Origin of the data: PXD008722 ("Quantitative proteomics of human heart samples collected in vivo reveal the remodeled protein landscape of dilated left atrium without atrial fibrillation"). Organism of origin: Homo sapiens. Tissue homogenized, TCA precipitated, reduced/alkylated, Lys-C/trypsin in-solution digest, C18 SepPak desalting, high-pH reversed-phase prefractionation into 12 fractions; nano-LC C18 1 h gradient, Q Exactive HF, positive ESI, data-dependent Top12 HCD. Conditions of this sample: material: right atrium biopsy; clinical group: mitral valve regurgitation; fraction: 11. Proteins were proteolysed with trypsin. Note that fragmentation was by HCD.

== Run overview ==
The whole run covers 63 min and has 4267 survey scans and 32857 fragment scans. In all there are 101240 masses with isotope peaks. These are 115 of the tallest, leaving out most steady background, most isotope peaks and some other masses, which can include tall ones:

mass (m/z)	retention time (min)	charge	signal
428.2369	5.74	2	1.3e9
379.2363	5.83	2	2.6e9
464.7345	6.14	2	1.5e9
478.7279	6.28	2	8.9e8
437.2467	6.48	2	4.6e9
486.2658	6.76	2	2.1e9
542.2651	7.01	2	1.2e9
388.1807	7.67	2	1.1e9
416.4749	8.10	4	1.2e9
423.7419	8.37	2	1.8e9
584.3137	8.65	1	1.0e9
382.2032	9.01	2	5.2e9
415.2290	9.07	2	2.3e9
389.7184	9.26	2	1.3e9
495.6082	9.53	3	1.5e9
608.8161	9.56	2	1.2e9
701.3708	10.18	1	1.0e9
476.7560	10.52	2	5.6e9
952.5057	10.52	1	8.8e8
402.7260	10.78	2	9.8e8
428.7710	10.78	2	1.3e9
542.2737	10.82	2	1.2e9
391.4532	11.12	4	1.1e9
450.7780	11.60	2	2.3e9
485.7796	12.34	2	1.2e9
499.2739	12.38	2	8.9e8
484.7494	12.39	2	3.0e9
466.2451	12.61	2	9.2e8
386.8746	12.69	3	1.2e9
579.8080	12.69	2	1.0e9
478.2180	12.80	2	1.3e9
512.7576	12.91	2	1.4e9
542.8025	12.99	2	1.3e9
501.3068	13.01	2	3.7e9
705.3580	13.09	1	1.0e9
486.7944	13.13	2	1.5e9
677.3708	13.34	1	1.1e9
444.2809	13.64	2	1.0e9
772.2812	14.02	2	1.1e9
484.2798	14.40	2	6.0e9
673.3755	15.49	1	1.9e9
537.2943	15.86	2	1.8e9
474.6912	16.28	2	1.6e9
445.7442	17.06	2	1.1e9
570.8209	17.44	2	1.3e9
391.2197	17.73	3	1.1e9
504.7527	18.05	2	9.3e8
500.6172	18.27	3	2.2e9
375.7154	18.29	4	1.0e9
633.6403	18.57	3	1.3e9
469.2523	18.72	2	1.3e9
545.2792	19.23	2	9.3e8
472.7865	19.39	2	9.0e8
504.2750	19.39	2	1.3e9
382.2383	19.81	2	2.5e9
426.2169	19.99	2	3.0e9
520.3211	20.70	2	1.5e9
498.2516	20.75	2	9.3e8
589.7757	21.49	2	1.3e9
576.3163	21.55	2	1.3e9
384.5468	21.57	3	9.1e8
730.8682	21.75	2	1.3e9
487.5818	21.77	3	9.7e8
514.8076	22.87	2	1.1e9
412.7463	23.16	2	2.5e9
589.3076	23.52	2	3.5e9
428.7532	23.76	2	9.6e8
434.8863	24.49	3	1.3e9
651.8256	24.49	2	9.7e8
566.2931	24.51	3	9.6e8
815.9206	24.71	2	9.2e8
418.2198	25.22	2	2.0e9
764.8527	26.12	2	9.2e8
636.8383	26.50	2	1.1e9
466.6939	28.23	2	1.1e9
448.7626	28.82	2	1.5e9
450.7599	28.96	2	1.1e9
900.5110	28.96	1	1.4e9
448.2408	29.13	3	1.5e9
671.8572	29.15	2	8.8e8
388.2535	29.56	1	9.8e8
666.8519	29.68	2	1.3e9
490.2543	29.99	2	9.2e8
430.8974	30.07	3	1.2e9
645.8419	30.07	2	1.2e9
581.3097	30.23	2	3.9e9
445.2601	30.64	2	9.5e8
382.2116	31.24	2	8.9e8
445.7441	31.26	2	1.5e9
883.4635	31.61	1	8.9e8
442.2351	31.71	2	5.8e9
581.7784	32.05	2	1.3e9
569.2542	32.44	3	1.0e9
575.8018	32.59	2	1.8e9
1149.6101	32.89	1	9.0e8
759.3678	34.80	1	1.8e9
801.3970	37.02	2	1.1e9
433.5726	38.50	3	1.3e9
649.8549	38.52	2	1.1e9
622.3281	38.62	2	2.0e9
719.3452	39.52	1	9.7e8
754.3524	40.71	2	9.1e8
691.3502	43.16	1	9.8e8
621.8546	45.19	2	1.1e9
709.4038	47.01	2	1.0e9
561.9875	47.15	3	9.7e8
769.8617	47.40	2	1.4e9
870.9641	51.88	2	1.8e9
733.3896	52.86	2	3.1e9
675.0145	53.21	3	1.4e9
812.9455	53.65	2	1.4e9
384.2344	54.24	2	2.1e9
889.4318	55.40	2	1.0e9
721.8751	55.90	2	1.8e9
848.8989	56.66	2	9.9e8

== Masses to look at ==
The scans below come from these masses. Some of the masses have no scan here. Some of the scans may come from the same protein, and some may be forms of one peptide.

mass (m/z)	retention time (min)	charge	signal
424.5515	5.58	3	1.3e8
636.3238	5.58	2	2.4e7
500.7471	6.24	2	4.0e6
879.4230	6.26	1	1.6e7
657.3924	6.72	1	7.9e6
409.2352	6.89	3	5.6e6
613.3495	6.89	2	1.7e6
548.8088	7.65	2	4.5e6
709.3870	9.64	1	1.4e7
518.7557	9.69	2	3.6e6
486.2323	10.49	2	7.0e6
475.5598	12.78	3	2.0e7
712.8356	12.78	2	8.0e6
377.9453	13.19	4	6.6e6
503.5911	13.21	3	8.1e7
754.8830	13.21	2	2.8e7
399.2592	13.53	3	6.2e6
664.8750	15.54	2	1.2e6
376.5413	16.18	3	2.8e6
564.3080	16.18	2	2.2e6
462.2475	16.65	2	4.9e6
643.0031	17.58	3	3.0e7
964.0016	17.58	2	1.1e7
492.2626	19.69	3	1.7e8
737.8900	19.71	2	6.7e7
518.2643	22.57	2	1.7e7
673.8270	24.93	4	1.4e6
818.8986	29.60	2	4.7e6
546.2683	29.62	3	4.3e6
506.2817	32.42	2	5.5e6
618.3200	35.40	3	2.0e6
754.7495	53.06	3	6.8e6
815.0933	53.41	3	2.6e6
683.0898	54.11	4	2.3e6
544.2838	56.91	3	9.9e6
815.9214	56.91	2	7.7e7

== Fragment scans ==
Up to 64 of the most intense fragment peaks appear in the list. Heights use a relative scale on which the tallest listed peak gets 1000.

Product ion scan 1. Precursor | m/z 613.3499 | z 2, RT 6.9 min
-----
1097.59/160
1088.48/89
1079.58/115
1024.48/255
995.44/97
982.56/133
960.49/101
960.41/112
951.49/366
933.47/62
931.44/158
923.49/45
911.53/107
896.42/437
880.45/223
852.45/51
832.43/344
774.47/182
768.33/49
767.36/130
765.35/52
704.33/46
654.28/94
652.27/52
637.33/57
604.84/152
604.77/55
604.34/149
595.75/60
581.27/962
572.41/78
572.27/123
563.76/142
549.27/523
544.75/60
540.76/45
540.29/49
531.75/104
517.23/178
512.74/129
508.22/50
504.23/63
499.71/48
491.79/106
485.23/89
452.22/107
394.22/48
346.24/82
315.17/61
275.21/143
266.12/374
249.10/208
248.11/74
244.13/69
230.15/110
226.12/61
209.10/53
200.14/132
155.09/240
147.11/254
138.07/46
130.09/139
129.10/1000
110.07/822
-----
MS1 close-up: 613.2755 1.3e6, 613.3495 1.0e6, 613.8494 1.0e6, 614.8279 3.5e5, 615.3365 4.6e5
Sequence: KDAHSN(deam)LLAKK [high, 98%]
Ion assignments:
- 110.07: Imm-H
- 129.10: y(1)-H2O
- 130.09: y(1)-NH3
- 147.11: y(1)
- 226.12: b(2)-H2O
- 244.13: b(2)
- 275.21: y(2)
- 315.17: b(3)
- 346.24: y(3)
- 452.22: b(4)
- 491.79: y(9)++
- 540.29: b(10)++
- 572.41: y(5)
- 604.34: prec-H2O++
- 604.84: prec-NH3++
- 654.28: b(6)
- 767.36: b(7)
- 774.47: y(7)
- 852.45: a(8)
- 880.45: b(8)
- 911.53: y(8)
- 923.49: a(9)
- 933.47: b(9)-H2O
- 951.49: b(9)
- 982.56: y(9)
- 1079.58: b(10)
- 1097.59: y(10)

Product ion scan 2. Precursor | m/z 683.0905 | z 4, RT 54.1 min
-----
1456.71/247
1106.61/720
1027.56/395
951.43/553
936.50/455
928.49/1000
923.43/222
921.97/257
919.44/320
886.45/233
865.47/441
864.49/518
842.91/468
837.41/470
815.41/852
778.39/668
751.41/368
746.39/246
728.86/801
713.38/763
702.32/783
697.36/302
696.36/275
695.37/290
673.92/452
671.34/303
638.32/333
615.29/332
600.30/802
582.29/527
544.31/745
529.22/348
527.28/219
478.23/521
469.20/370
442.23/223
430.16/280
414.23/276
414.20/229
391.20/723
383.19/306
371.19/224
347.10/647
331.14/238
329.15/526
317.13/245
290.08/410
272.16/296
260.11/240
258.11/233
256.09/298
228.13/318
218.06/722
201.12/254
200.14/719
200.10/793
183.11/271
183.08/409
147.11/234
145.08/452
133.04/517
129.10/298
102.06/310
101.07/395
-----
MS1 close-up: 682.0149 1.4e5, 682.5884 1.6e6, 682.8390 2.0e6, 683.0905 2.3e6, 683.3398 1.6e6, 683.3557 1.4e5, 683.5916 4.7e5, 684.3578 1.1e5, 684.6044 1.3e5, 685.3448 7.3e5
Sequence: AQELSALLGC(cam)EVDADQVILSHSPM(ox)K via the M+2 peak [fairly high, 95%]
Ion assignments:
- 101.07: Imm-Q
- 102.06: Imm-E
- 129.10: y(1)-H2O
- 133.04: Imm-C(cam)
- 147.11: y(1)
- 183.08: b(2)-NH3
- 183.11: int. LS-H2O
- 200.10: b(2)
- 200.14: int. QV-CO
- 201.12: int. LS
- 218.06: int. GC(cam)
- 228.13: int. QV
- 258.11: int. QE
- 272.16: int. LSA
- 290.08: int. C(cam)E
- 329.15: b(3)
- 331.14: int. LGC(cam)
- 347.10: int. GC(cam)E
- 371.19: int. QEL
- 391.20: y(3)
- 414.20: int. ADQV
- 414.23: a(4)
- 430.16: int. DADQ
- 442.23: b(4)
- 478.23: y(4)
- 582.29: b(6)-H2O
- 600.30: b(6)
- 615.29: y(5)
- 638.32: y(6)-CH4SO
- 671.34: y(12)++
- 695.37: b(7)-H2O
- 696.36: b(7)-NH3
- 697.36: b(7)-NH3 isotope
- 702.32: y(6)
- 713.38: b(7)
- 728.86: y(13)++
- 746.39: y(14)-CH4SO++
- 751.41: y(7)-CH4SO
- 778.39: y(14)++
- 815.41: y(7)
- 842.91: y(15)++
- 864.49: y(8)-CH4SO
- 865.47: b(9)-H2O
- 919.44: y(17)-CH4SO++
- 928.49: y(8)
- 951.43: y(17)++
- 1027.56: y(9)
- 1456.71: y(13)

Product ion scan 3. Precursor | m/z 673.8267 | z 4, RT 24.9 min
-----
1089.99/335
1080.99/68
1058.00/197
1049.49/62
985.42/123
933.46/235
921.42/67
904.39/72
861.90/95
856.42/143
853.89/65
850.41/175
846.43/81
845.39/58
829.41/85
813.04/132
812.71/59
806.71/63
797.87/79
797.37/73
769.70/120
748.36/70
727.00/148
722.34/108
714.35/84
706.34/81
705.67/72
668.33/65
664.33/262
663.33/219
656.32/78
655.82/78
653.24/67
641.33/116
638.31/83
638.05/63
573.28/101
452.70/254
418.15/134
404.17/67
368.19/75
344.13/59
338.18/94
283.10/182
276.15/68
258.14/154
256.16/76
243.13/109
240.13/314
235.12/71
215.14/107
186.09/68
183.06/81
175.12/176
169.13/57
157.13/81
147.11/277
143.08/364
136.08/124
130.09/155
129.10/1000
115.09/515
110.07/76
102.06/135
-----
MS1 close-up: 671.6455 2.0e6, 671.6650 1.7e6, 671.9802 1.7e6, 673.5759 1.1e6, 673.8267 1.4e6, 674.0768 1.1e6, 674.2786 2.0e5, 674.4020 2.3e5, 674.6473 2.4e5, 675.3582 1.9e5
Sequence: AALEKPMDLEEEKKQNDGEM(ox)LEK via the M+1 peak [high, 99%]
Ion assignments:
- 102.06: Imm-E
- 115.09: a(2)
- 129.10: y(1)-H2O
- 130.09: y(1)-NH3
- 143.08: b(2)
- 147.11: y(1)
- 256.16: b(3)
- 258.14: y(2)-H2O
- 276.15: y(2)
- 344.13: int. PMD
- 638.05: y(21)++++
- 638.31: y(21)++++ isotope
- 655.82: y(22)++++
- 668.33: y(11)++
- 722.34: y(6)
- 727.00: y(18)+++
- 769.70: y(19)+++
- 797.37: y(13)++
- 797.87: y(13)++ isotope
- 812.71: y(20)+++
- 813.04: y(20)+++ isotope
- 850.41: y(21)+++
- 856.42: b(8)
- 861.90: y(14)++
- 1058.00: y(18)-CH4SO++
- 1080.99: y(18)-H2O++
- 1089.99: y(18)++

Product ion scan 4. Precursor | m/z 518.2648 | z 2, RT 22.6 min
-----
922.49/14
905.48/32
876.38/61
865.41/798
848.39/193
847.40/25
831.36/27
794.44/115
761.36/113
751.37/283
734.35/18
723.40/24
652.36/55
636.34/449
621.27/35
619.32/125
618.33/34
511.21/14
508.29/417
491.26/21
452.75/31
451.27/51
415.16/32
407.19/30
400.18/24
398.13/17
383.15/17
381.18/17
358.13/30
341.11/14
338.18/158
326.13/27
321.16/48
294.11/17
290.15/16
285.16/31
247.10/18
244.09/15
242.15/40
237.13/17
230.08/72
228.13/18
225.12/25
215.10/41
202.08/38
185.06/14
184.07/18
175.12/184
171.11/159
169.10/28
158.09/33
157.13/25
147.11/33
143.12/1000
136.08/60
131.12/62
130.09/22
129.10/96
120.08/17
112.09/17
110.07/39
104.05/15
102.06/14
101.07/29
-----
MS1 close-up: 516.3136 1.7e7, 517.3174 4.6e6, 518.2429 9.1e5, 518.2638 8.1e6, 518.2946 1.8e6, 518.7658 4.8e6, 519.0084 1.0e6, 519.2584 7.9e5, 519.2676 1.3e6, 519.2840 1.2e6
Sequence: GINDQGLYR [high, 99%]
Ion assignments:
- 101.07: Imm-Q
- 112.09: Imm-R-NH3
- 136.08: Imm-Y
- 143.12: a(2)
- 158.09: y(1)-NH3
- 171.11: b(2)
- 175.12: y(1)
- 202.08: int. ND-CO
- 228.13: int. IN
- 230.08: int. ND
- 244.09: int. DQ
- 285.16: b(3)
- 321.16: y(2)-NH3
- 338.18: y(2)
- 358.13: int. NDQ
- 383.15: b(4)-NH3
- 400.18: b(4)
- 415.16: int. NDQG
- 451.27: y(3)
- 491.26: y(4)-NH3
- 508.29: y(4)
- 511.21: b(5)-NH3
- 619.32: y(5)-NH3
- 636.34: y(5)
- 734.35: y(6)-NH3
- 751.37: y(6)
- 847.40: y(7)-H2O
- 848.39: y(7)-NH3
- 865.41: y(7)

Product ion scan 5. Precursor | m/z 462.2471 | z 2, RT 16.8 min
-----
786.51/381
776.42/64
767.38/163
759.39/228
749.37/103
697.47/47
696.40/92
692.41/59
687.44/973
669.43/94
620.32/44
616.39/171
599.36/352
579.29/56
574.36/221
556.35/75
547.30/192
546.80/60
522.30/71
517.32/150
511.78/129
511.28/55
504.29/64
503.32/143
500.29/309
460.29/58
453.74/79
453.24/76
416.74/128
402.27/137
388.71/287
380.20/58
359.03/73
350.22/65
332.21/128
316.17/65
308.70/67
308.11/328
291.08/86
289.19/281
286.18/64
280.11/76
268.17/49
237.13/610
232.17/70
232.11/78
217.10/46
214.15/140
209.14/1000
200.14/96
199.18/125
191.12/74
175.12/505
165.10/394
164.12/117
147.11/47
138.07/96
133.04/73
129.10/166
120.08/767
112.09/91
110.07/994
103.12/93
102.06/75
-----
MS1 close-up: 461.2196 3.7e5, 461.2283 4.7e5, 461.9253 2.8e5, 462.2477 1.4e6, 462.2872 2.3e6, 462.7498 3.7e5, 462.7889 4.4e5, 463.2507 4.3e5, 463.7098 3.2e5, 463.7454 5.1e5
Sequence: FC(cam)VSVRR [fairly high, 95%]
Ion assignments:
- 112.09: Imm-R-NH3
- 120.08: Imm-F
- 133.04: Imm-C(cam)
- 175.12: y(1)
- 268.17: int. VSV-H2O
- 280.11: a(2)
- 286.18: int. VSV
- 308.11: b(2)
- 308.70: y(5)++
- 380.20: y(6)-NH3++
- 388.71: y(6)++
- 453.24: prec-H2O++
- 453.74: prec-NH3++
- 500.29: y(4)-NH3
- 517.32: y(4)
- 599.36: y(5)-NH3
- 616.39: y(5)
- 749.37: b(6)
- 759.39: y(6)-NH3
- 776.42: y(6)

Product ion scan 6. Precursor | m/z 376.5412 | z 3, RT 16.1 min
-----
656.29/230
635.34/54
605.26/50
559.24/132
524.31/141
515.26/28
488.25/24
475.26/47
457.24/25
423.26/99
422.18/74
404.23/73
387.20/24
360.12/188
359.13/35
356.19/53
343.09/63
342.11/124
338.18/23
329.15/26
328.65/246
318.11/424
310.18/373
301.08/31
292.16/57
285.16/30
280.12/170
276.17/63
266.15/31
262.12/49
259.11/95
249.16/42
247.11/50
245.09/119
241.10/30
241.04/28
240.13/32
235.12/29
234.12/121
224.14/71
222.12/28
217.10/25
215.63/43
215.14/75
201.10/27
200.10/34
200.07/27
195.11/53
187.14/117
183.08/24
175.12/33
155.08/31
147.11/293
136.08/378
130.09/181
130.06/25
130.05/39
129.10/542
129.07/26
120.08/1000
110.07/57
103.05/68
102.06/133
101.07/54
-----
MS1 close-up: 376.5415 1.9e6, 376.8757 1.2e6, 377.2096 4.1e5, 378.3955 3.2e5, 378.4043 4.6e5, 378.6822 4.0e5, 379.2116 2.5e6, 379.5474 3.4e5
Sequence: FKQAETLYK [high, 99%]
Ion assignments:
- 101.07: Imm-Q
- 102.06: Imm-E
- 120.08: Imm-F
- 129.10: y(1)-H2O
- 130.09: y(1)-NH3
- 136.08: Imm-Y
- 147.11: y(1)
- 276.17: b(2)
- 292.16: y(2)-H2O
- 310.18: y(2)
- 329.15: int. QAE
- 387.20: b(3)-NH3
- 404.23: b(3)
- 423.26: y(3)
- 457.24: int. KQAE
- 475.26: b(4)
- 524.31: y(4)
- 635.34: y(5)-H2O

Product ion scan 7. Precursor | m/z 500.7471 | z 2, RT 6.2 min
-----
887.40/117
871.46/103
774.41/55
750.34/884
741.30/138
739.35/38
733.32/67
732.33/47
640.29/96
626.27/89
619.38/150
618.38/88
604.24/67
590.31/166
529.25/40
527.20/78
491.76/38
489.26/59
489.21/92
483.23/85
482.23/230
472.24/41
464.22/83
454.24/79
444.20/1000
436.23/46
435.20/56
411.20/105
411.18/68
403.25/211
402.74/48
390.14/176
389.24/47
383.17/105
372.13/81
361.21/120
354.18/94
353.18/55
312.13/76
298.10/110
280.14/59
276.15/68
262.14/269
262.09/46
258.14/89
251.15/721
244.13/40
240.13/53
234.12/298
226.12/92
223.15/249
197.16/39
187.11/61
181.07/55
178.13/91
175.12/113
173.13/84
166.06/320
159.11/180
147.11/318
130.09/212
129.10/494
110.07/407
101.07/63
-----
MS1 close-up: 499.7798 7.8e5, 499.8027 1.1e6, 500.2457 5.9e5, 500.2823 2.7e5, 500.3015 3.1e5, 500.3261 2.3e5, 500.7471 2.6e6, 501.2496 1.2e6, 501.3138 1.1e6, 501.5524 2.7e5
Sequence: LHC(cam)TQVDK [high, 99%]
Ion assignments:
- 101.07: Imm-Q
- 110.07: Imm-H
- 129.10: y(1)-H2O
- 130.09: y(1)-NH3
- 147.11: y(1)
- 223.15: a(2)
- 244.13: y(2)-H2O
- 251.15: b(2)
- 262.09: int. C(cam)T
- 262.14: y(2)
- 298.10: int. HC(cam)
- 312.13: b(5)-NH3++
- 361.21: y(3)
- 372.13: int. C(cam)TQ-H2O
- 390.14: int. C(cam)TQ
- 411.18: b(3)
- 435.20: y(7)-H2O++
- 444.20: y(7)++
- 472.24: y(4)-NH3
- 489.21: int. C(cam)TQV
- 489.26: y(4)
- 527.20: int. HC(cam)TQ
- 590.31: y(5)
- 640.29: b(5)
- 732.33: y(6)-H2O
- 733.32: y(6)-NH3
- 739.35: b(6)
- 750.34: y(6)
- 887.40: y(7)

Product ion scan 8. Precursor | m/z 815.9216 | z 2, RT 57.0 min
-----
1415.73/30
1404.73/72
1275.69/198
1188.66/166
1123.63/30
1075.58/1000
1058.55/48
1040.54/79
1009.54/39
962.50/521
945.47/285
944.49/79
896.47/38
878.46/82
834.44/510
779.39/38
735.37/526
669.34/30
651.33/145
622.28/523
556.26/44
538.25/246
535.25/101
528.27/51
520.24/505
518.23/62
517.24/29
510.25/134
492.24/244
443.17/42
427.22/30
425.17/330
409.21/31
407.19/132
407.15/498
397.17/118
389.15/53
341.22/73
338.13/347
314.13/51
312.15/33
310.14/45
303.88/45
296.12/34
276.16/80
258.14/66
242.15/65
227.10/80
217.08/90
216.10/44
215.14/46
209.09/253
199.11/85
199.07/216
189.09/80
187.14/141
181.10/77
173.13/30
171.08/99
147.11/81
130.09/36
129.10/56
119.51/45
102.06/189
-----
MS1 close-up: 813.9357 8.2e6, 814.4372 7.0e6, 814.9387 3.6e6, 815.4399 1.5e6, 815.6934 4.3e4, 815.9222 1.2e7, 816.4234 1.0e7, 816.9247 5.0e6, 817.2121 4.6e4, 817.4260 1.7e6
Sequence: EPESILQVLSQMEK [high, 99%]
Ion assignments:
- 102.06: a(1)
- 129.10: y(1)-H2O
- 130.09: y(1)-NH3
- 147.11: y(1)
- 189.09: int. ES-CO
- 199.07: int. ES-H2O
- 199.11: a(2)
- 209.09: b(2)-H2O
- 216.10: int. SQ
- 217.08: int. ES
- 227.10: b(2)
- 242.15: int. LQ
- 258.14: y(2)-H2O
- 276.16: y(2)
- 296.12: int. PES-H2O
- 314.13: int. PES
- 338.13: b(3)-H2O
- 341.22: int. LQV
- 389.15: int. QME
- 407.19: y(3)
- 409.21: y(7)-NH3++
- 425.17: b(4)-H2O
- 427.22: int. PESI
- 443.17: b(4)
- 517.24: y(4)-H2O
- 518.23: y(4)-NH3
- 528.27: a(5)
- 535.25: y(4)
- 538.25: b(5)-H2O
- 556.26: b(5)
- 622.28: y(5)
- 651.33: b(6)-H2O
- 669.34: b(6)
- 735.37: y(6)
- 779.39: b(7)-H2O
- 834.44: y(7)
- 878.46: b(8)-H2O
- 896.47: b(8)
- 944.49: y(8)-H2O
- 945.47: y(8)-NH3
- 962.50: y(8)
- 1009.54: b(9)
- 1058.55: y(9)-NH3
- 1075.58: y(9)
- 1188.66: y(10)
- 1275.69: y(11)
- 1404.73: y(12)

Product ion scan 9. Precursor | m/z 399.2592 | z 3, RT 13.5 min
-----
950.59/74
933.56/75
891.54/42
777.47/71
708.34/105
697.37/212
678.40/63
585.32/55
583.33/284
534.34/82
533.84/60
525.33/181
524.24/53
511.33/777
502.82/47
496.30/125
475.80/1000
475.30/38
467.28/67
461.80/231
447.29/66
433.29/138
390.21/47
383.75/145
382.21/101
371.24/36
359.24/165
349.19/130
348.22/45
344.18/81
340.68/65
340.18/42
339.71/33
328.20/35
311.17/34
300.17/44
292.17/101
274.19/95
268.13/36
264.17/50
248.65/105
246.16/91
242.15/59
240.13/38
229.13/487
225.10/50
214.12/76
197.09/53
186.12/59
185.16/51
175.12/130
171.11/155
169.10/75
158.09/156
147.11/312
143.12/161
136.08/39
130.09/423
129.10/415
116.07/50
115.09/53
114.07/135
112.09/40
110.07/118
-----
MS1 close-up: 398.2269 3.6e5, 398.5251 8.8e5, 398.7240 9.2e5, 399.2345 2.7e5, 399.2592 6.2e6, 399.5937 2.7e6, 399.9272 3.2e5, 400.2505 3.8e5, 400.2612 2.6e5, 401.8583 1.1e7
Sequence: RTLRPAVVGVK [high, 99%]
Ion assignments:
- 112.09: Imm-R-NH3
- 129.10: y(1)-H2O
- 130.09: y(1)-NH3
- 147.11: y(1)
- 186.12: b(3)++
- 264.17: b(4)++
- 339.71: b(6)-NH3++
- 348.22: b(6)++
- 371.24: b(3)
- 447.29: b(8)++
- 467.28: b(9)-NH3++
- 475.80: b(9)++
- 525.33: b(10)++
- 678.40: b(6)-NH3
- 777.47: b(7)-NH3
- 933.56: b(9)-NH3
- 950.59: b(9)

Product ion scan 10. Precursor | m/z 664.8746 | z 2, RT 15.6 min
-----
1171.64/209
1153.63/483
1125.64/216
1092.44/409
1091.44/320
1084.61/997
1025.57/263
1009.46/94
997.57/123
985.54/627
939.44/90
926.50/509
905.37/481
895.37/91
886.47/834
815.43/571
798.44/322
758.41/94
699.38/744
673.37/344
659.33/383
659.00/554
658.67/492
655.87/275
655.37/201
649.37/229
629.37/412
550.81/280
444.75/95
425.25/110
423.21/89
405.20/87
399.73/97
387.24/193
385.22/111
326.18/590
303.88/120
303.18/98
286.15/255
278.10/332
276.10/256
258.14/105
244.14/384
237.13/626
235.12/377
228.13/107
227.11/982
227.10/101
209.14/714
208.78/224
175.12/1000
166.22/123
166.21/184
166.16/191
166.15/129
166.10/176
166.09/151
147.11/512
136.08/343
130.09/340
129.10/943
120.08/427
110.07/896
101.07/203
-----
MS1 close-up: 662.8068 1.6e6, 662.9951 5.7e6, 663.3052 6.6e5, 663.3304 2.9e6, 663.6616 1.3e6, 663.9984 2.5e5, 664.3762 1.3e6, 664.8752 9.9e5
Sequence: SRVVAGEVQVQR via the M+1 peak [high, 99%]
Ion assignments:
- 101.07: Imm-Q
- 175.12: y(1)
- 227.11: b(2)-NH3
- 228.13: int. VQ
- 244.14: b(2)
- 286.15: y(2)-NH3
- 303.18: y(2)
- 326.18: b(3)-NH3
- 385.22: y(3)-NH3
- 399.73: b(8)++
- 425.25: b(4)-NH3
- 629.37: y(5)
- 655.37: prec-H2O++
- 655.87: prec-NH3++
- 699.38: b(7)
- 758.41: y(6)
- 798.44: b(8)
- 815.43: y(7)
- 886.47: y(8)
- 926.50: b(9)
- 985.54: y(9)
- 997.57: a(10)
- 1025.57: b(10)
- 1084.61: y(10)
- 1125.64: a(11)
- 1153.63: b(11)

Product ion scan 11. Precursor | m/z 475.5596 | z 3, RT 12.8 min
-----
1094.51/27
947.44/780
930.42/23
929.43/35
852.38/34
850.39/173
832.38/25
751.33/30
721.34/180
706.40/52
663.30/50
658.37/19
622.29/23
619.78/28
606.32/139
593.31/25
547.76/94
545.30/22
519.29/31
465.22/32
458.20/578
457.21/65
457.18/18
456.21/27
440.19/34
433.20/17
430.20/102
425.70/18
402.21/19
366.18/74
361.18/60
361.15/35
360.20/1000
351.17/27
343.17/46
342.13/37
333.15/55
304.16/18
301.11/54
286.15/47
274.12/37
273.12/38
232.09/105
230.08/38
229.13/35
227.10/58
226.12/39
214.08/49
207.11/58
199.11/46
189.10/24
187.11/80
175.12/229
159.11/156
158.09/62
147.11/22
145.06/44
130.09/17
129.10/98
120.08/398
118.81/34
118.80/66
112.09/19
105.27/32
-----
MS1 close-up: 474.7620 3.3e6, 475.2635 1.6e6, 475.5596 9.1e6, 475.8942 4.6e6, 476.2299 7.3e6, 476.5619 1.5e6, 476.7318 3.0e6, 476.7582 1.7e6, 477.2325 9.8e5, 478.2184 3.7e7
Sequence: VSGSFPEDSSKER [high, 99%]
Ion assignments:
- 112.09: Imm-R-NH3
- 120.08: Imm-F
- 145.06: int. SG
- 158.09: y(1)-NH3
- 159.11: a(2)
- 175.12: y(1)
- 187.11: b(2)
- 199.11: int. PE-CO
- 214.08: int. SGS-H2O
- 226.12: b(3)-H2O
- 227.10: int. PE
- 232.09: int. SGS
- 286.15: y(2)-H2O
- 304.16: y(2)
- 342.13: int. PED
- 361.18: y(6)++
- 425.70: y(7)++
- 465.22: y(8)-H2O++
- 519.29: y(4)
- 547.76: y(9)++
- 606.32: y(5)
- 619.78: y(11)++
- 663.30: y(12)++
- 721.34: y(6)
- 832.38: y(7)-H2O
- 850.39: y(7)
- 929.43: y(8)-H2O
- 930.42: y(8)-NH3
- 947.44: y(8)
- 1094.51: y(9)

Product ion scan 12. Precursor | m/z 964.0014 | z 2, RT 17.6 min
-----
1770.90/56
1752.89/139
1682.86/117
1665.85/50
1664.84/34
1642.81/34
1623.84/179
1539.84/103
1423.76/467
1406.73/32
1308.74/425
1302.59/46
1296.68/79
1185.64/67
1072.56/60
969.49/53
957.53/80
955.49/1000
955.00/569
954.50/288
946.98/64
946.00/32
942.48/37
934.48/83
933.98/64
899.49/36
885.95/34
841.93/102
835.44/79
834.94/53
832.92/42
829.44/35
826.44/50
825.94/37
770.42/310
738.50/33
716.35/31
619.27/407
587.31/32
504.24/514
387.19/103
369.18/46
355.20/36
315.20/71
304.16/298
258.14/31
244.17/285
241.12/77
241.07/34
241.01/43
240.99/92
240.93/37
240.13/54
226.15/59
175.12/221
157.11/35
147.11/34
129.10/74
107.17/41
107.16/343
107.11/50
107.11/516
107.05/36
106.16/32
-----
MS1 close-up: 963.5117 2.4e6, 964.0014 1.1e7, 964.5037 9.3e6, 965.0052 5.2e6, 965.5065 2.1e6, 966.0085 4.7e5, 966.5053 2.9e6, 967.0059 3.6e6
Sequence: RKIQVLQQQADDAEER [high, 99%]
Ion assignments:
- 157.11: y(1)-H2O
- 175.12: y(1)
- 304.16: y(2)
- 504.24: y(4)
- 619.27: y(5)
- 738.50: b(6)
- 885.95: y(15)++
- 955.00: prec-H2O++
- 955.49: prec-NH3++
- 1302.59: y(11)
- 1308.74: b(11)
- 1406.73: b(12)-NH3
- 1423.76: b(12)
- 1623.84: b(14)
- 1642.81: y(14)
- 1752.89: b(15)
- 1770.90: y(15)

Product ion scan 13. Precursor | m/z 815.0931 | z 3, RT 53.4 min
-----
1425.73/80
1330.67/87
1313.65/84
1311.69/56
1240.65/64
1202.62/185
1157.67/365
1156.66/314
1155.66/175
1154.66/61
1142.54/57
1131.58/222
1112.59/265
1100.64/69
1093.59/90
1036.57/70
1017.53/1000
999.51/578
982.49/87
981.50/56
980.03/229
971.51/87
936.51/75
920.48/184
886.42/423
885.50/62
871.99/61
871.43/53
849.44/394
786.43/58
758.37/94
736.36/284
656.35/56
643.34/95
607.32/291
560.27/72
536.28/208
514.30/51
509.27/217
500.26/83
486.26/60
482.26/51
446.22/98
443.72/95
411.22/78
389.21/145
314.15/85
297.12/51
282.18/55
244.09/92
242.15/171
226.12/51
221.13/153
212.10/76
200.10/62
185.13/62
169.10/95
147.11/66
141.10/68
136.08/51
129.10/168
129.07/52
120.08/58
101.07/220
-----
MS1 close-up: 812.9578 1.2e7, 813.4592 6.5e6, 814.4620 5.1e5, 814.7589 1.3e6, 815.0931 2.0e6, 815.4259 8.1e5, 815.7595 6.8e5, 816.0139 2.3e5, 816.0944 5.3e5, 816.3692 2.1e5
Sequence: IQGTLEDQ(deam)IISANPLLEAFGNAK [very low, 30%]; IQ(deam)GTLEDQIISANPLLEAFGNAK [very low, 15%]
Ion assignments (best match):
- 101.07: Imm-Q
- 120.08: Imm-F
- 129.10: y(1)-H2O
- 147.11: y(1)
- 242.15: b(2)
- 389.21: y(4)
- 536.28: y(5)
- 607.32: y(6)
- 736.36: y(7)
- 849.44: y(8)
- 999.51: b(9)
- 1112.59: b(10)

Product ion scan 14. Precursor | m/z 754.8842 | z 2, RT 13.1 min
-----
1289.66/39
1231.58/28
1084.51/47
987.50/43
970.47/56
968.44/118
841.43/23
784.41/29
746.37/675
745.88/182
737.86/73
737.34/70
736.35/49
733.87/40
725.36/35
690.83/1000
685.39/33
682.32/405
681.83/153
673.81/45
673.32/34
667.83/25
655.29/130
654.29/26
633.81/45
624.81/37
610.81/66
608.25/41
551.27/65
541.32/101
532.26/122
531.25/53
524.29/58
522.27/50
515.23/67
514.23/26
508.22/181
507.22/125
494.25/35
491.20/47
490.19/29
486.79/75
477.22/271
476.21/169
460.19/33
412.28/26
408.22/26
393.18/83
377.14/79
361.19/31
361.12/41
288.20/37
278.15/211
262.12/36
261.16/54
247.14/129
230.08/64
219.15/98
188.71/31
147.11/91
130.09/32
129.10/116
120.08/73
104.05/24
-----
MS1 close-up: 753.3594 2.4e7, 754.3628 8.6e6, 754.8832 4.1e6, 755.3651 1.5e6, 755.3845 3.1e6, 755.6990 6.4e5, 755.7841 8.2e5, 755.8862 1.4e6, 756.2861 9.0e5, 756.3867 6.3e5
Sequence: RRVEPYGENFNK [high, 99%]
Ion assignments:
- 120.08: Imm-F
- 129.10: y(1)-H2O
- 130.09: y(1)-NH3
- 147.11: y(1)
- 261.16: y(2)
- 408.22: y(3)
- 412.28: b(3)
- 476.21: y(8)-NH3++
- 494.25: b(8)++
- 522.27: y(4)
- 524.29: b(4)-NH3
- 541.32: b(4)
- 551.27: b(9)++
- 624.81: b(10)++
- 667.83: y(11)-H2O++
- 673.32: b(11)-NH3++
- 681.83: b(11)++
- 745.88: prec-H2O++
- 746.37: prec-NH3++
- 784.41: b(6)-NH3
- 841.43: b(7)-NH3
- 968.44: y(8)
- 970.47: b(8)-NH3
- 987.50: b(8)
- 1084.51: b(9)-NH3
- 1231.58: b(10)-NH3

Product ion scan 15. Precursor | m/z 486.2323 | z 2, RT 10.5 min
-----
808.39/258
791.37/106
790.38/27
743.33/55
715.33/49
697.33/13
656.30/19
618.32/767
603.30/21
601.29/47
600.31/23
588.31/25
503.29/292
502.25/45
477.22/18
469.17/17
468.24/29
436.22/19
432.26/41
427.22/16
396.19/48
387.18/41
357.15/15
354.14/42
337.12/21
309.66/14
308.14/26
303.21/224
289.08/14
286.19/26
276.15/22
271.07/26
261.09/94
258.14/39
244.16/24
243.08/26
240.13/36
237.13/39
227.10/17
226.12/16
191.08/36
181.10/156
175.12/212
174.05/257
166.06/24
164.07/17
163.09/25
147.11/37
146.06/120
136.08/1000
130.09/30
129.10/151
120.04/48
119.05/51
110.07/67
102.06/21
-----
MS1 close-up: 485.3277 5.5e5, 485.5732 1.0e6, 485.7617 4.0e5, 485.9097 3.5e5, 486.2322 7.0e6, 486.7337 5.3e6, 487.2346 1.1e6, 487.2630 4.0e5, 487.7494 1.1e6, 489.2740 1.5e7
Sequence: YW(kyn)DAEKR [fairly high, 90%]
Ion assignments:
- 102.06: Imm-E
- 136.08: Imm-Y
- 175.12: y(1)
- 240.13: int. EK-H2O
- 258.14: int. EK
- 286.19: y(2)-NH3
- 303.21: y(2)
- 309.66: y(5)++
- 354.14: b(2)
- 396.19: y(6)-NH3++
- 432.26: y(3)
- 469.17: b(3)
- 477.22: prec-H2O++
- 503.29: y(4)
- 600.31: y(5)-H2O
- 601.29: y(5)-NH3
- 618.32: y(5)
- 790.38: y(6)-H2O
- 791.37: y(6)-NH3
- 808.39: y(6)

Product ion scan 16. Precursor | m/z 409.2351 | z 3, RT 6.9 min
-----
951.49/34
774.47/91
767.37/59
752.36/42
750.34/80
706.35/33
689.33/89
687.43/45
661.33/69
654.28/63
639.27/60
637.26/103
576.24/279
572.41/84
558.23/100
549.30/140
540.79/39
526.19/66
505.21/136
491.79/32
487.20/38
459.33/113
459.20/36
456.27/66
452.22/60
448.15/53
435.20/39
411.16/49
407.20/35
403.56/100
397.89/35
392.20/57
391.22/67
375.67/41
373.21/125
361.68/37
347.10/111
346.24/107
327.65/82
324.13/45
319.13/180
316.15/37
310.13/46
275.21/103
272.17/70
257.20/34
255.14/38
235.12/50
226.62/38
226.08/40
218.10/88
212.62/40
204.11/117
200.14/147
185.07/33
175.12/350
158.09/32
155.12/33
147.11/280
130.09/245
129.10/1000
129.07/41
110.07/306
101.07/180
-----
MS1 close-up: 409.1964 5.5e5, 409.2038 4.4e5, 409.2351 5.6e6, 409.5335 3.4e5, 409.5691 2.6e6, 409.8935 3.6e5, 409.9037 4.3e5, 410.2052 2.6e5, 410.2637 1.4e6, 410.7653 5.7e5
The same neutral mass as scan 1, in a different charge state and at about the same time. Shared peaks include that scan's b(7), b(9), y(1), y(2), y(3), y(5), y(7) and y(9)++.
Sequence: KDAHSN(deam)LLAKK [high, 99%]
Ion assignments:
- 110.07: Imm-H
- 129.10: y(1)-H2O
- 130.09: y(1)-NH3
- 147.11: y(1)
- 200.14: int. AK
- 218.10: b(4)-NH3++
- 226.62: b(4)++
- 257.20: y(2)-H2O
- 275.21: y(2)
- 316.15: int. SN(deam)L
- 319.13: b(6)-NH3++
- 324.13: int. DAH
- 327.65: b(6)++
- 346.24: y(3)
- 375.67: b(7)-NH3++
- 403.56: prec-NH3+++
- 411.16: int. DAHS
- 435.20: b(4)-NH3
- 452.22: b(4)
- 456.27: y(8)++
- 459.33: y(4)
- 491.79: y(9)++
- 540.79: y(10)-NH3++
- 549.30: y(10)++
- 572.41: y(5)
- 637.26: b(6)-NH3
- 654.28: b(6)
- 687.43: y(6)
- 750.34: b(7)-NH3
- 767.37: b(7)
- 774.47: y(7)
- 951.49: b(9)

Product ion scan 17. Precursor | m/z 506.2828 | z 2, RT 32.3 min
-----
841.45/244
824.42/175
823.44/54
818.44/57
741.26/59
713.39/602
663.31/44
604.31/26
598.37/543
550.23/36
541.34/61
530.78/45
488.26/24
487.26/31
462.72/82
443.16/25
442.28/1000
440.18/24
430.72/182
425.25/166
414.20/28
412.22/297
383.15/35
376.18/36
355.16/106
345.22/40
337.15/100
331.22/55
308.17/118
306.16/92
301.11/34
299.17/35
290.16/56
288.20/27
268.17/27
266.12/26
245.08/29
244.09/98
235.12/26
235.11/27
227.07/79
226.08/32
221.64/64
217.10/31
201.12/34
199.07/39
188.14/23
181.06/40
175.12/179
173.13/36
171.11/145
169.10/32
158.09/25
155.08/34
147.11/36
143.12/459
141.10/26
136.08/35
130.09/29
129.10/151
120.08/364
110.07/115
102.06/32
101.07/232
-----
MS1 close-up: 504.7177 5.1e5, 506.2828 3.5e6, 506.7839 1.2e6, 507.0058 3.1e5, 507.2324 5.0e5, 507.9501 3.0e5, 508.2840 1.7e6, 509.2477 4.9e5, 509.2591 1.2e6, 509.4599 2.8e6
Sequence: GLQN(deam)GVPGLR [high, 99%]
Ion assignments:
- 101.07: Imm-Q
- 143.12: a(2)
- 155.08: int. PG
- 158.09: y(1)-NH3
- 171.11: b(2)
- 175.12: y(1)
- 244.09: int. QN(deam)
- 268.17: int. PGL
- 288.20: y(2)
- 299.17: b(3)
- 301.11: int. QN(deam)G
- 345.22: y(3)
- 414.20: b(4)
- 425.25: y(4)-NH3
- 442.28: y(4)
- 541.34: y(5)
- 598.37: y(6)
- 713.39: y(7)
- 824.42: y(8)-NH3
- 841.45: y(8)

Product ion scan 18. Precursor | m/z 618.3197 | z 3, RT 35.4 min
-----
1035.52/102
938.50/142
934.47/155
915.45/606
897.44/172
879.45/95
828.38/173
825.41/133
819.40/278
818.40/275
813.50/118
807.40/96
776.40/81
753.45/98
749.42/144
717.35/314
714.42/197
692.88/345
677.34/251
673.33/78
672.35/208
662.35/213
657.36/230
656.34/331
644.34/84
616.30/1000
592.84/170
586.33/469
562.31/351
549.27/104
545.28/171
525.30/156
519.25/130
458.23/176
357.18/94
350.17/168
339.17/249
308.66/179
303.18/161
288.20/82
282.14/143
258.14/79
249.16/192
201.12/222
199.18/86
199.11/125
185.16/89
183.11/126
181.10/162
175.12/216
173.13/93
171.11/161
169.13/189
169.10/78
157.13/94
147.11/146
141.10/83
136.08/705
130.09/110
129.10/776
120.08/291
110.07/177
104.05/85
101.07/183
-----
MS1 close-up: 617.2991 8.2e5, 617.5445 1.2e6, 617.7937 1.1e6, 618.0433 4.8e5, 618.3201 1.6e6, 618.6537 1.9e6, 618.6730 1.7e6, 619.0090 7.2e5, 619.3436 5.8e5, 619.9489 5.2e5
Sequence: YIKEFGSLPTTPSEQR [high, 99%]
Ion assignments:
- 101.07: Imm-Q
- 120.08: Imm-F
- 136.08: Imm-Y
- 175.12: y(1)
- 249.16: a(2)
- 258.14: int. GSL
- 303.18: y(2)
- 308.66: y(5)++
- 350.17: y(6)-H2O++
- 458.23: y(8)++
- 519.25: y(4)
- 616.30: y(5)
- 717.35: y(6)
- 807.40: b(7)-H2O
- 818.40: y(7)
- 819.40: y(7) isotope
- 825.41: b(7)
- 897.44: y(8)-H2O
- 915.45: y(8)
- 938.50: b(8)

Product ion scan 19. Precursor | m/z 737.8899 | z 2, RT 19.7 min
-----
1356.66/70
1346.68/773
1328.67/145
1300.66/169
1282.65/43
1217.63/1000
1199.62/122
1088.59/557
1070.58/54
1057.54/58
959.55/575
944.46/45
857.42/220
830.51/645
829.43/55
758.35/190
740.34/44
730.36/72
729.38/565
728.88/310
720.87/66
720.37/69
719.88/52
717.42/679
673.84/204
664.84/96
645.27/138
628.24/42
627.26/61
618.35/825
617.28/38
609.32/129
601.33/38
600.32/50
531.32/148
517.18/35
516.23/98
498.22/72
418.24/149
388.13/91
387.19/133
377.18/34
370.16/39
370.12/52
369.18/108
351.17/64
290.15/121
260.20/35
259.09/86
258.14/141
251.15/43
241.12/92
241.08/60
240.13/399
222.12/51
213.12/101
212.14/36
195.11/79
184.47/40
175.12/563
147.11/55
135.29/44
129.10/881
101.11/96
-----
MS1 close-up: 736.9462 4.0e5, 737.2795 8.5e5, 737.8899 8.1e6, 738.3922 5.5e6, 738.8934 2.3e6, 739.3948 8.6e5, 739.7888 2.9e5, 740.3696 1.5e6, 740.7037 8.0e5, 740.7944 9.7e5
Sequence: KEEEELVSLKDR [high, 99%]
Ion assignments:
- 101.11: a(1)
- 175.12: y(1)
- 240.13: b(2)-H2O
- 241.08: int. EE-H2O
- 241.12: b(2)-NH3
- 258.14: b(2)
- 259.09: int. EE
- 290.15: y(2)
- 369.18: b(3)-H2O
- 370.12: int. EEE-H2O
- 370.16: b(3)-NH3
- 387.19: b(3)
- 388.13: int. EEE
- 418.24: y(3)
- 498.22: b(4)-H2O
- 516.23: b(4)
- 517.18: int. EEEE
- 531.32: y(4)
- 600.32: y(10)-H2O++
- 601.33: y(5)-NH3
- 609.32: y(10)++
- 617.28: a(5)
- 618.35: y(5)
- 627.26: b(5)-H2O
- 628.24: b(5)-NH3
- 645.27: b(5)
- 664.84: y(11)-H2O++
- 673.84: y(11)++
- 717.42: y(6)
- 728.88: prec-H2O++
- 729.38: prec-NH3++
- 730.36: a(6)
- 740.34: b(6)-H2O
- 758.35: b(6)
- 829.43: a(7)
- 830.51: y(7)
- 857.42: b(7)
- 944.46: b(8)
- 959.55: y(8)
- 1057.54: b(9)
- 1070.58: y(9)-H2O
- 1088.59: y(9)
- 1199.62: y(10)-H2O
- 1217.63: y(10)
- 1282.65: b(11)-H2O
- 1300.66: b(11)
- 1328.67: y(11)-H2O
- 1346.68: y(11)

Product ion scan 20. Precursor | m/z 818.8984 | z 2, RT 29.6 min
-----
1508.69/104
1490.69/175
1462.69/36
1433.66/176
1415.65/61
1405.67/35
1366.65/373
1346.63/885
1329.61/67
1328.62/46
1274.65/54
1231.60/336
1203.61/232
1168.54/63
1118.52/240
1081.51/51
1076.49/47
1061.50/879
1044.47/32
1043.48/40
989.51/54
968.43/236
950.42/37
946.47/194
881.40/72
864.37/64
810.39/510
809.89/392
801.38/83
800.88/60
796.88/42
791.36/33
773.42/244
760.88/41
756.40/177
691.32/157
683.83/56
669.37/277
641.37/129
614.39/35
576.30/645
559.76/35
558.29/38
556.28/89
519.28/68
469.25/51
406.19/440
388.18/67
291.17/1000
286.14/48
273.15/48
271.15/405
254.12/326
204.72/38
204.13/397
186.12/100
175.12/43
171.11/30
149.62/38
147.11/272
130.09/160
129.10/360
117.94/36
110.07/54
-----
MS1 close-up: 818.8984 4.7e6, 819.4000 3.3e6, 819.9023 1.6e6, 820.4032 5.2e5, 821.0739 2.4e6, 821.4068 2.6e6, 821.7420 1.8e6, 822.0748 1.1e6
Sequence: NRPTSISW(kyn)DGLDSGK [fairly high, 90%]
Ion assignments:
- 129.10: y(1)-H2O
- 130.09: y(1)-NH3
- 147.11: y(1)
- 171.11: int. GL
- 186.12: y(2)-H2O
- 204.13: y(2)
- 254.12: b(2)-NH3
- 271.15: b(2)
- 273.15: y(3)-H2O
- 286.14: int. PTS
- 291.17: y(3)
- 388.18: y(4)-H2O
- 406.19: y(4)
- 469.25: b(4)
- 519.28: y(5)
- 556.28: b(5)
- 558.29: y(6)-H2O
- 559.76: b(10)++
- 576.30: y(6)
- 641.37: a(6)
- 669.37: b(6)
- 683.83: y(13)++
- 691.32: y(7)
- 756.40: b(7)
- 809.89: prec-H2O++
- 810.39: prec-NH3++
- 864.37: y(8)-NH3
- 881.40: y(8)
- 946.47: b(8)
- 950.42: y(9)-H2O
- 968.43: y(9)
- 1043.48: b(9)-H2O
- 1044.47: b(9)-NH3
- 1061.50: b(9)
- 1081.51: y(10)
- 1118.52: b(10)
- 1168.54: y(11)
- 1203.61: a(11)
- 1231.60: b(11)
- 1328.62: b(12)-H2O
- 1329.61: b(12)-NH3
- 1346.63: b(12)
- 1366.65: y(13)
- 1405.67: a(13)
- 1415.65: b(13)-H2O
- 1433.66: b(13)
- 1462.69: a(14)
- 1490.69: b(14)

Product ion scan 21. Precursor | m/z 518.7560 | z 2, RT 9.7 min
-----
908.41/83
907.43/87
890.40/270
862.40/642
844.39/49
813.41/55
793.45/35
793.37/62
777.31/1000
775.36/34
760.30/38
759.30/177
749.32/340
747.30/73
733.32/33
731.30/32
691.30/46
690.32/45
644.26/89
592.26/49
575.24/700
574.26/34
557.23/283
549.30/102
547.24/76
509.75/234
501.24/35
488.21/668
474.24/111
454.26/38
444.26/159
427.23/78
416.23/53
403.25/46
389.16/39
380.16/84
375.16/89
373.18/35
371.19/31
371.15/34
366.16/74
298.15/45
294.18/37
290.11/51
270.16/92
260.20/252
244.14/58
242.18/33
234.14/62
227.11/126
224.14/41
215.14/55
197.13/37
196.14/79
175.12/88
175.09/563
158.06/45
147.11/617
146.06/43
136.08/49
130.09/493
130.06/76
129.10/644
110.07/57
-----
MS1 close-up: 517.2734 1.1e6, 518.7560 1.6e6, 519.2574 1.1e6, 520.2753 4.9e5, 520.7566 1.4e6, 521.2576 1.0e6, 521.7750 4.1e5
Sequence: SREDSW(ox)LK [fairly high, 90%]
Ion assignments:
- 129.10: y(1)-H2O
- 130.09: y(1)-NH3
- 147.11: y(1)
- 227.11: b(2)-NH3
- 242.18: y(2)-H2O
- 244.14: b(2)
- 260.20: y(2)
- 290.11: int. SW(ox)
- 373.18: b(3)
- 380.16: b(6)-H2O++
- 389.16: b(6)++
- 444.26: y(3)-H2O
- 488.21: b(4)
- 509.75: prec-H2O++
- 547.24: a(5)
- 549.30: y(4)
- 557.23: b(5)-H2O
- 575.24: b(5)
- 749.32: a(6)
- 759.30: b(6)-H2O
- 775.36: y(6)-H2O
- 777.31: b(6)
- 793.37: y(6)
- 862.40: a(7)
- 890.40: b(7)

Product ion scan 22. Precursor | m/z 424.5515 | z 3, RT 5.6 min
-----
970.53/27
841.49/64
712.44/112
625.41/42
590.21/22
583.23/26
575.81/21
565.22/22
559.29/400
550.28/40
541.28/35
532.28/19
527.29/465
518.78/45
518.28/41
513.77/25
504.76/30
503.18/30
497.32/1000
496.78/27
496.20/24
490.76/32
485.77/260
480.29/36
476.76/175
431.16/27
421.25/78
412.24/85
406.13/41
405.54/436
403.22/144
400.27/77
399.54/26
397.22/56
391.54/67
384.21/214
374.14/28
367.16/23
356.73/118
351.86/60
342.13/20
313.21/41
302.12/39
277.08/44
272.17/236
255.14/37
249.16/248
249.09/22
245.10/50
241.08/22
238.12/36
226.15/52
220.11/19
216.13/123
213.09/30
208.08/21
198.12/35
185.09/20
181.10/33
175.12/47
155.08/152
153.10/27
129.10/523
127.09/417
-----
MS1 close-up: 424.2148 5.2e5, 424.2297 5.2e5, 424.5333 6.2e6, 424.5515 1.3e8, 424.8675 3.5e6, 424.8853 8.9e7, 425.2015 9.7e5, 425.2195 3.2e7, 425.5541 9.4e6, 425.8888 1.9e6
Sequence: GPM(ox)EESKPKPR [high, 99%]
Ion assignments:
- 127.09: a(2)
- 155.08: b(2)
- 175.12: y(1)
- 198.12: int. SK-H2O
- 216.13: int. SK
- 226.15: int. KP
- 238.12: b(3)-CH4SO
- 245.10: int. PM(ox)
- 249.09: int. M(ox)E-CO
- 249.16: y(4)++
- 255.14: y(2)-NH3
- 272.17: y(2)
- 277.08: int. M(ox)E
- 302.12: b(3)
- 313.21: y(5)++
- 356.73: y(6)++
- 367.16: b(4)-CH4SO
- 374.14: int. PM(ox)E
- 400.27: y(3)
- 403.22: prec-CH4SO+++
- 405.54: y(10)+++
- 406.13: int. M(ox)EE
- 412.24: y(7)-H2O++
- 421.25: y(7)++
- 431.16: b(4)
- 476.76: y(8)-H2O++
- 480.29: y(4)-NH3
- 485.77: y(8)++
- 496.20: b(5)-CH4SO
- 497.32: y(4)
- 503.18: int. PM(ox)EE
- 527.29: y(9)-CH4SO++
- 550.28: y(9)-H2O++
- 559.29: y(9)++
- 583.23: b(6)-CH4SO
- 590.21: int. PM(ox)EES
- 625.41: y(5)
- 712.44: y(6)
- 841.49: y(7)
- 970.53: y(8)

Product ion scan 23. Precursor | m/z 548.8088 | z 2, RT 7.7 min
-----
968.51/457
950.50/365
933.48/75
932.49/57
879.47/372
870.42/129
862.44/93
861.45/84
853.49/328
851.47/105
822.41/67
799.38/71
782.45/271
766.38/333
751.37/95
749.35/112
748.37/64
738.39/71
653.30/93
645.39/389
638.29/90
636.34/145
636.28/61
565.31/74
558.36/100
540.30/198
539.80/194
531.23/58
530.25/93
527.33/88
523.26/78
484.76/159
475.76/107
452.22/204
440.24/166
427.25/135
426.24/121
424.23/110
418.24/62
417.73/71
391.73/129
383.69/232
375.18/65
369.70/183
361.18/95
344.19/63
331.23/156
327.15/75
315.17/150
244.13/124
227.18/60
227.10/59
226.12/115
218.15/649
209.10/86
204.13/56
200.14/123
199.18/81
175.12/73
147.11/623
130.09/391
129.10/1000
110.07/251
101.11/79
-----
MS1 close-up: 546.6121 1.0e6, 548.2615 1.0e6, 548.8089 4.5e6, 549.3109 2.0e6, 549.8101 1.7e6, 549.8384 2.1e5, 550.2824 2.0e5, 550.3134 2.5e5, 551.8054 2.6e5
Relative to scan 16, this peptide measures about 129.08 Da lighter. The peaks in common include that scan's b(4) and y(1). Shifted by that mass, divided by the ion's charge: scan 16's y(6) to 558.36 (y(5) here), y(7) to 645.39 (y(6) here), y(8)++ to 391.73 (y(7)++ here), y(9)++ to 427.25 (y(8)++ here), y(10)++ to 484.76 (y(9)++ here).
Sequence: KDAHSNLLAK [high, 99%]
Ion assignments:
- 101.11: a(1)
- 110.07: Imm-H
- 129.10: y(1)-H2O
- 130.09: y(1)-NH3
- 147.11: y(1)
- 199.18: int. LL-CO
- 200.14: y(2)-H2O
- 209.10: int. AH
- 218.15: y(2)
- 226.12: b(2)-H2O
- 227.10: b(2)-NH3
- 227.18: int. LL
- 244.13: b(2)
- 315.17: b(3)
- 327.15: b(6)++
- 331.23: y(3)
- 375.18: b(7)-NH3++
- 383.69: b(7)++
- 391.73: y(7)++
- 418.24: y(8)-H2O++
- 424.23: a(4)
- 427.25: y(8)++
- 440.24: b(8)++
- 452.22: b(4)
- 475.76: b(9)++
- 484.76: y(9)++
- 539.80: prec-H2O++
- 540.30: prec-NH3++
- 558.36: y(5)
- 636.28: b(6)-NH3
- 645.39: y(6)
- 653.30: b(6)
- 738.39: a(7)
- 748.37: b(7)-H2O
- 749.35: b(7)-NH3
- 766.38: b(7)
- 782.45: y(7)
- 851.47: a(8)
- 853.49: y(8)
- 861.45: b(8)-H2O
- 862.44: b(8)-NH3
- 879.47: b(8)
- 932.49: b(9)-H2O
- 933.48: b(9)-NH3
- 950.50: b(9)
- 968.51: y(9)

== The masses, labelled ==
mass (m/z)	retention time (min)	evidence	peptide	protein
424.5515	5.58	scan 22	GPM(ox)EESKPKPR	TNNT2
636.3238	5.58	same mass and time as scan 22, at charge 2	GPM(ox)EESKPKPR	TNNT2
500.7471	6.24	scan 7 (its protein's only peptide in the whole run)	LHC(cam)TQVDK	PLCB4 (rests on one peptide)
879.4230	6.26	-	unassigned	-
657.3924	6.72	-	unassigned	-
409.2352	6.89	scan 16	KDAHSN(deam)LLAKK	NIPSNAP2
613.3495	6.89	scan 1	KDAHSN(deam)LLAKK	NIPSNAP2
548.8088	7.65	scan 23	KDAHSNLLAK	NIPSNAP2
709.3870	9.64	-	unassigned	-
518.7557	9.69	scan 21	SREDSW(ox)LK	NIPSNAP2
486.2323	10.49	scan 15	YW(kyn)DAEKR	GOT1
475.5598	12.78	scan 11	VSGSFPEDSSKER	STX7
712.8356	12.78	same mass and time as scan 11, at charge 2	VSGSFPEDSSKER	STX7
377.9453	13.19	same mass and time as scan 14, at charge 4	RRVEPYGENFNK	APOA4
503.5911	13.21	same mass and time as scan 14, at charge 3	RRVEPYGENFNK	APOA4
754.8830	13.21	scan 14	RRVEPYGENFNK	APOA4
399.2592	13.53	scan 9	RTLRPAVVGVK	CACNA2D2
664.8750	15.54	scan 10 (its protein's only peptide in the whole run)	SRVVAGEVQVQR via the M+1 peak	IGSF8 (rests on one peptide)
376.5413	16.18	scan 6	FKQAETLYK	KLC1
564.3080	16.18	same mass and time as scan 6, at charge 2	FKQAETLYK	KLC1
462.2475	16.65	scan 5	FC(cam)VSVRR	ILVBL
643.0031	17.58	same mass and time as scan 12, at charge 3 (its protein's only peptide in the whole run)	RKIQVLQQQADDAEER	TPM3 (or a close relative) (rests on one peptide)
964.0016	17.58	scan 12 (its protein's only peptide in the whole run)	RKIQVLQQQADDAEER	TPM3 (or a close relative) (rests on one peptide)
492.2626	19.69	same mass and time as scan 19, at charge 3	KEEEELVSLKDR	TNNT2
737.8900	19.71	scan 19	KEEEELVSLKDR	TNNT2
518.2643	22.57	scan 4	GINDQGLYR	ARHGAP10
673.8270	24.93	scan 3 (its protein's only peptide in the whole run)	AALEKPMDLEEEKKQNDGEM(ox)LEK via the M+1 peak	CLGN (rests on one peptide)
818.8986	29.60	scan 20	NRPTSISW(kyn)DGLDSGK	PEBP1
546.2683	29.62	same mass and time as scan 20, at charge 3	NRPTSISW(kyn)DGLDSGK	PEBP1
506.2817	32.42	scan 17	GLQN(deam)GVPGLR	L2HGDH
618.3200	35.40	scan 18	YIKEFGSLPTTPSEQR	STX7
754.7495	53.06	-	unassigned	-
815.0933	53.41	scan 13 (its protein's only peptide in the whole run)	IQGTLEDQ(deam)IISANPLLEAFGNAK (only a guess)	MYH2, if the peptide is right (rests on one peptide)
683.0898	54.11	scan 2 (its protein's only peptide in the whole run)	AQELSALLGC(cam)EVDADQVILSHSPM(ox)K via the M+2 peak	HDHD5 (rests on one peptide)
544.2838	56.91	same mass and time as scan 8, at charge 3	EPESILQVLSQMEK	GOT1
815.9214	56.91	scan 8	EPESILQVLSQMEK	GOT1

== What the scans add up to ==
- Scans 1, 16, 21 and 23: 3 peptides of Protein NipSnap homolog 2 (NIPSNAP2, O75323). These scans cover residues 40-47 and 58-68 of its 286 residues.
- Scans 8 and 15: 2 peptides of Aspartate aminotransferase, cytoplasmic (GOT1, P17174). These scans cover residues 161-167 and 277-290 of its 413 residues.
- Scans 11 and 18: 2 peptides of Syntaxin-7 (STX7, O15400). These scans cover residues 69-84 and 128-140 of its 261 residues.
- Scans 19 and 22: 2 peptides of Troponin T, cardiac muscle (TNNT2, P45379). These scans cover residues 68-78 and 125-136 of its 298 residues.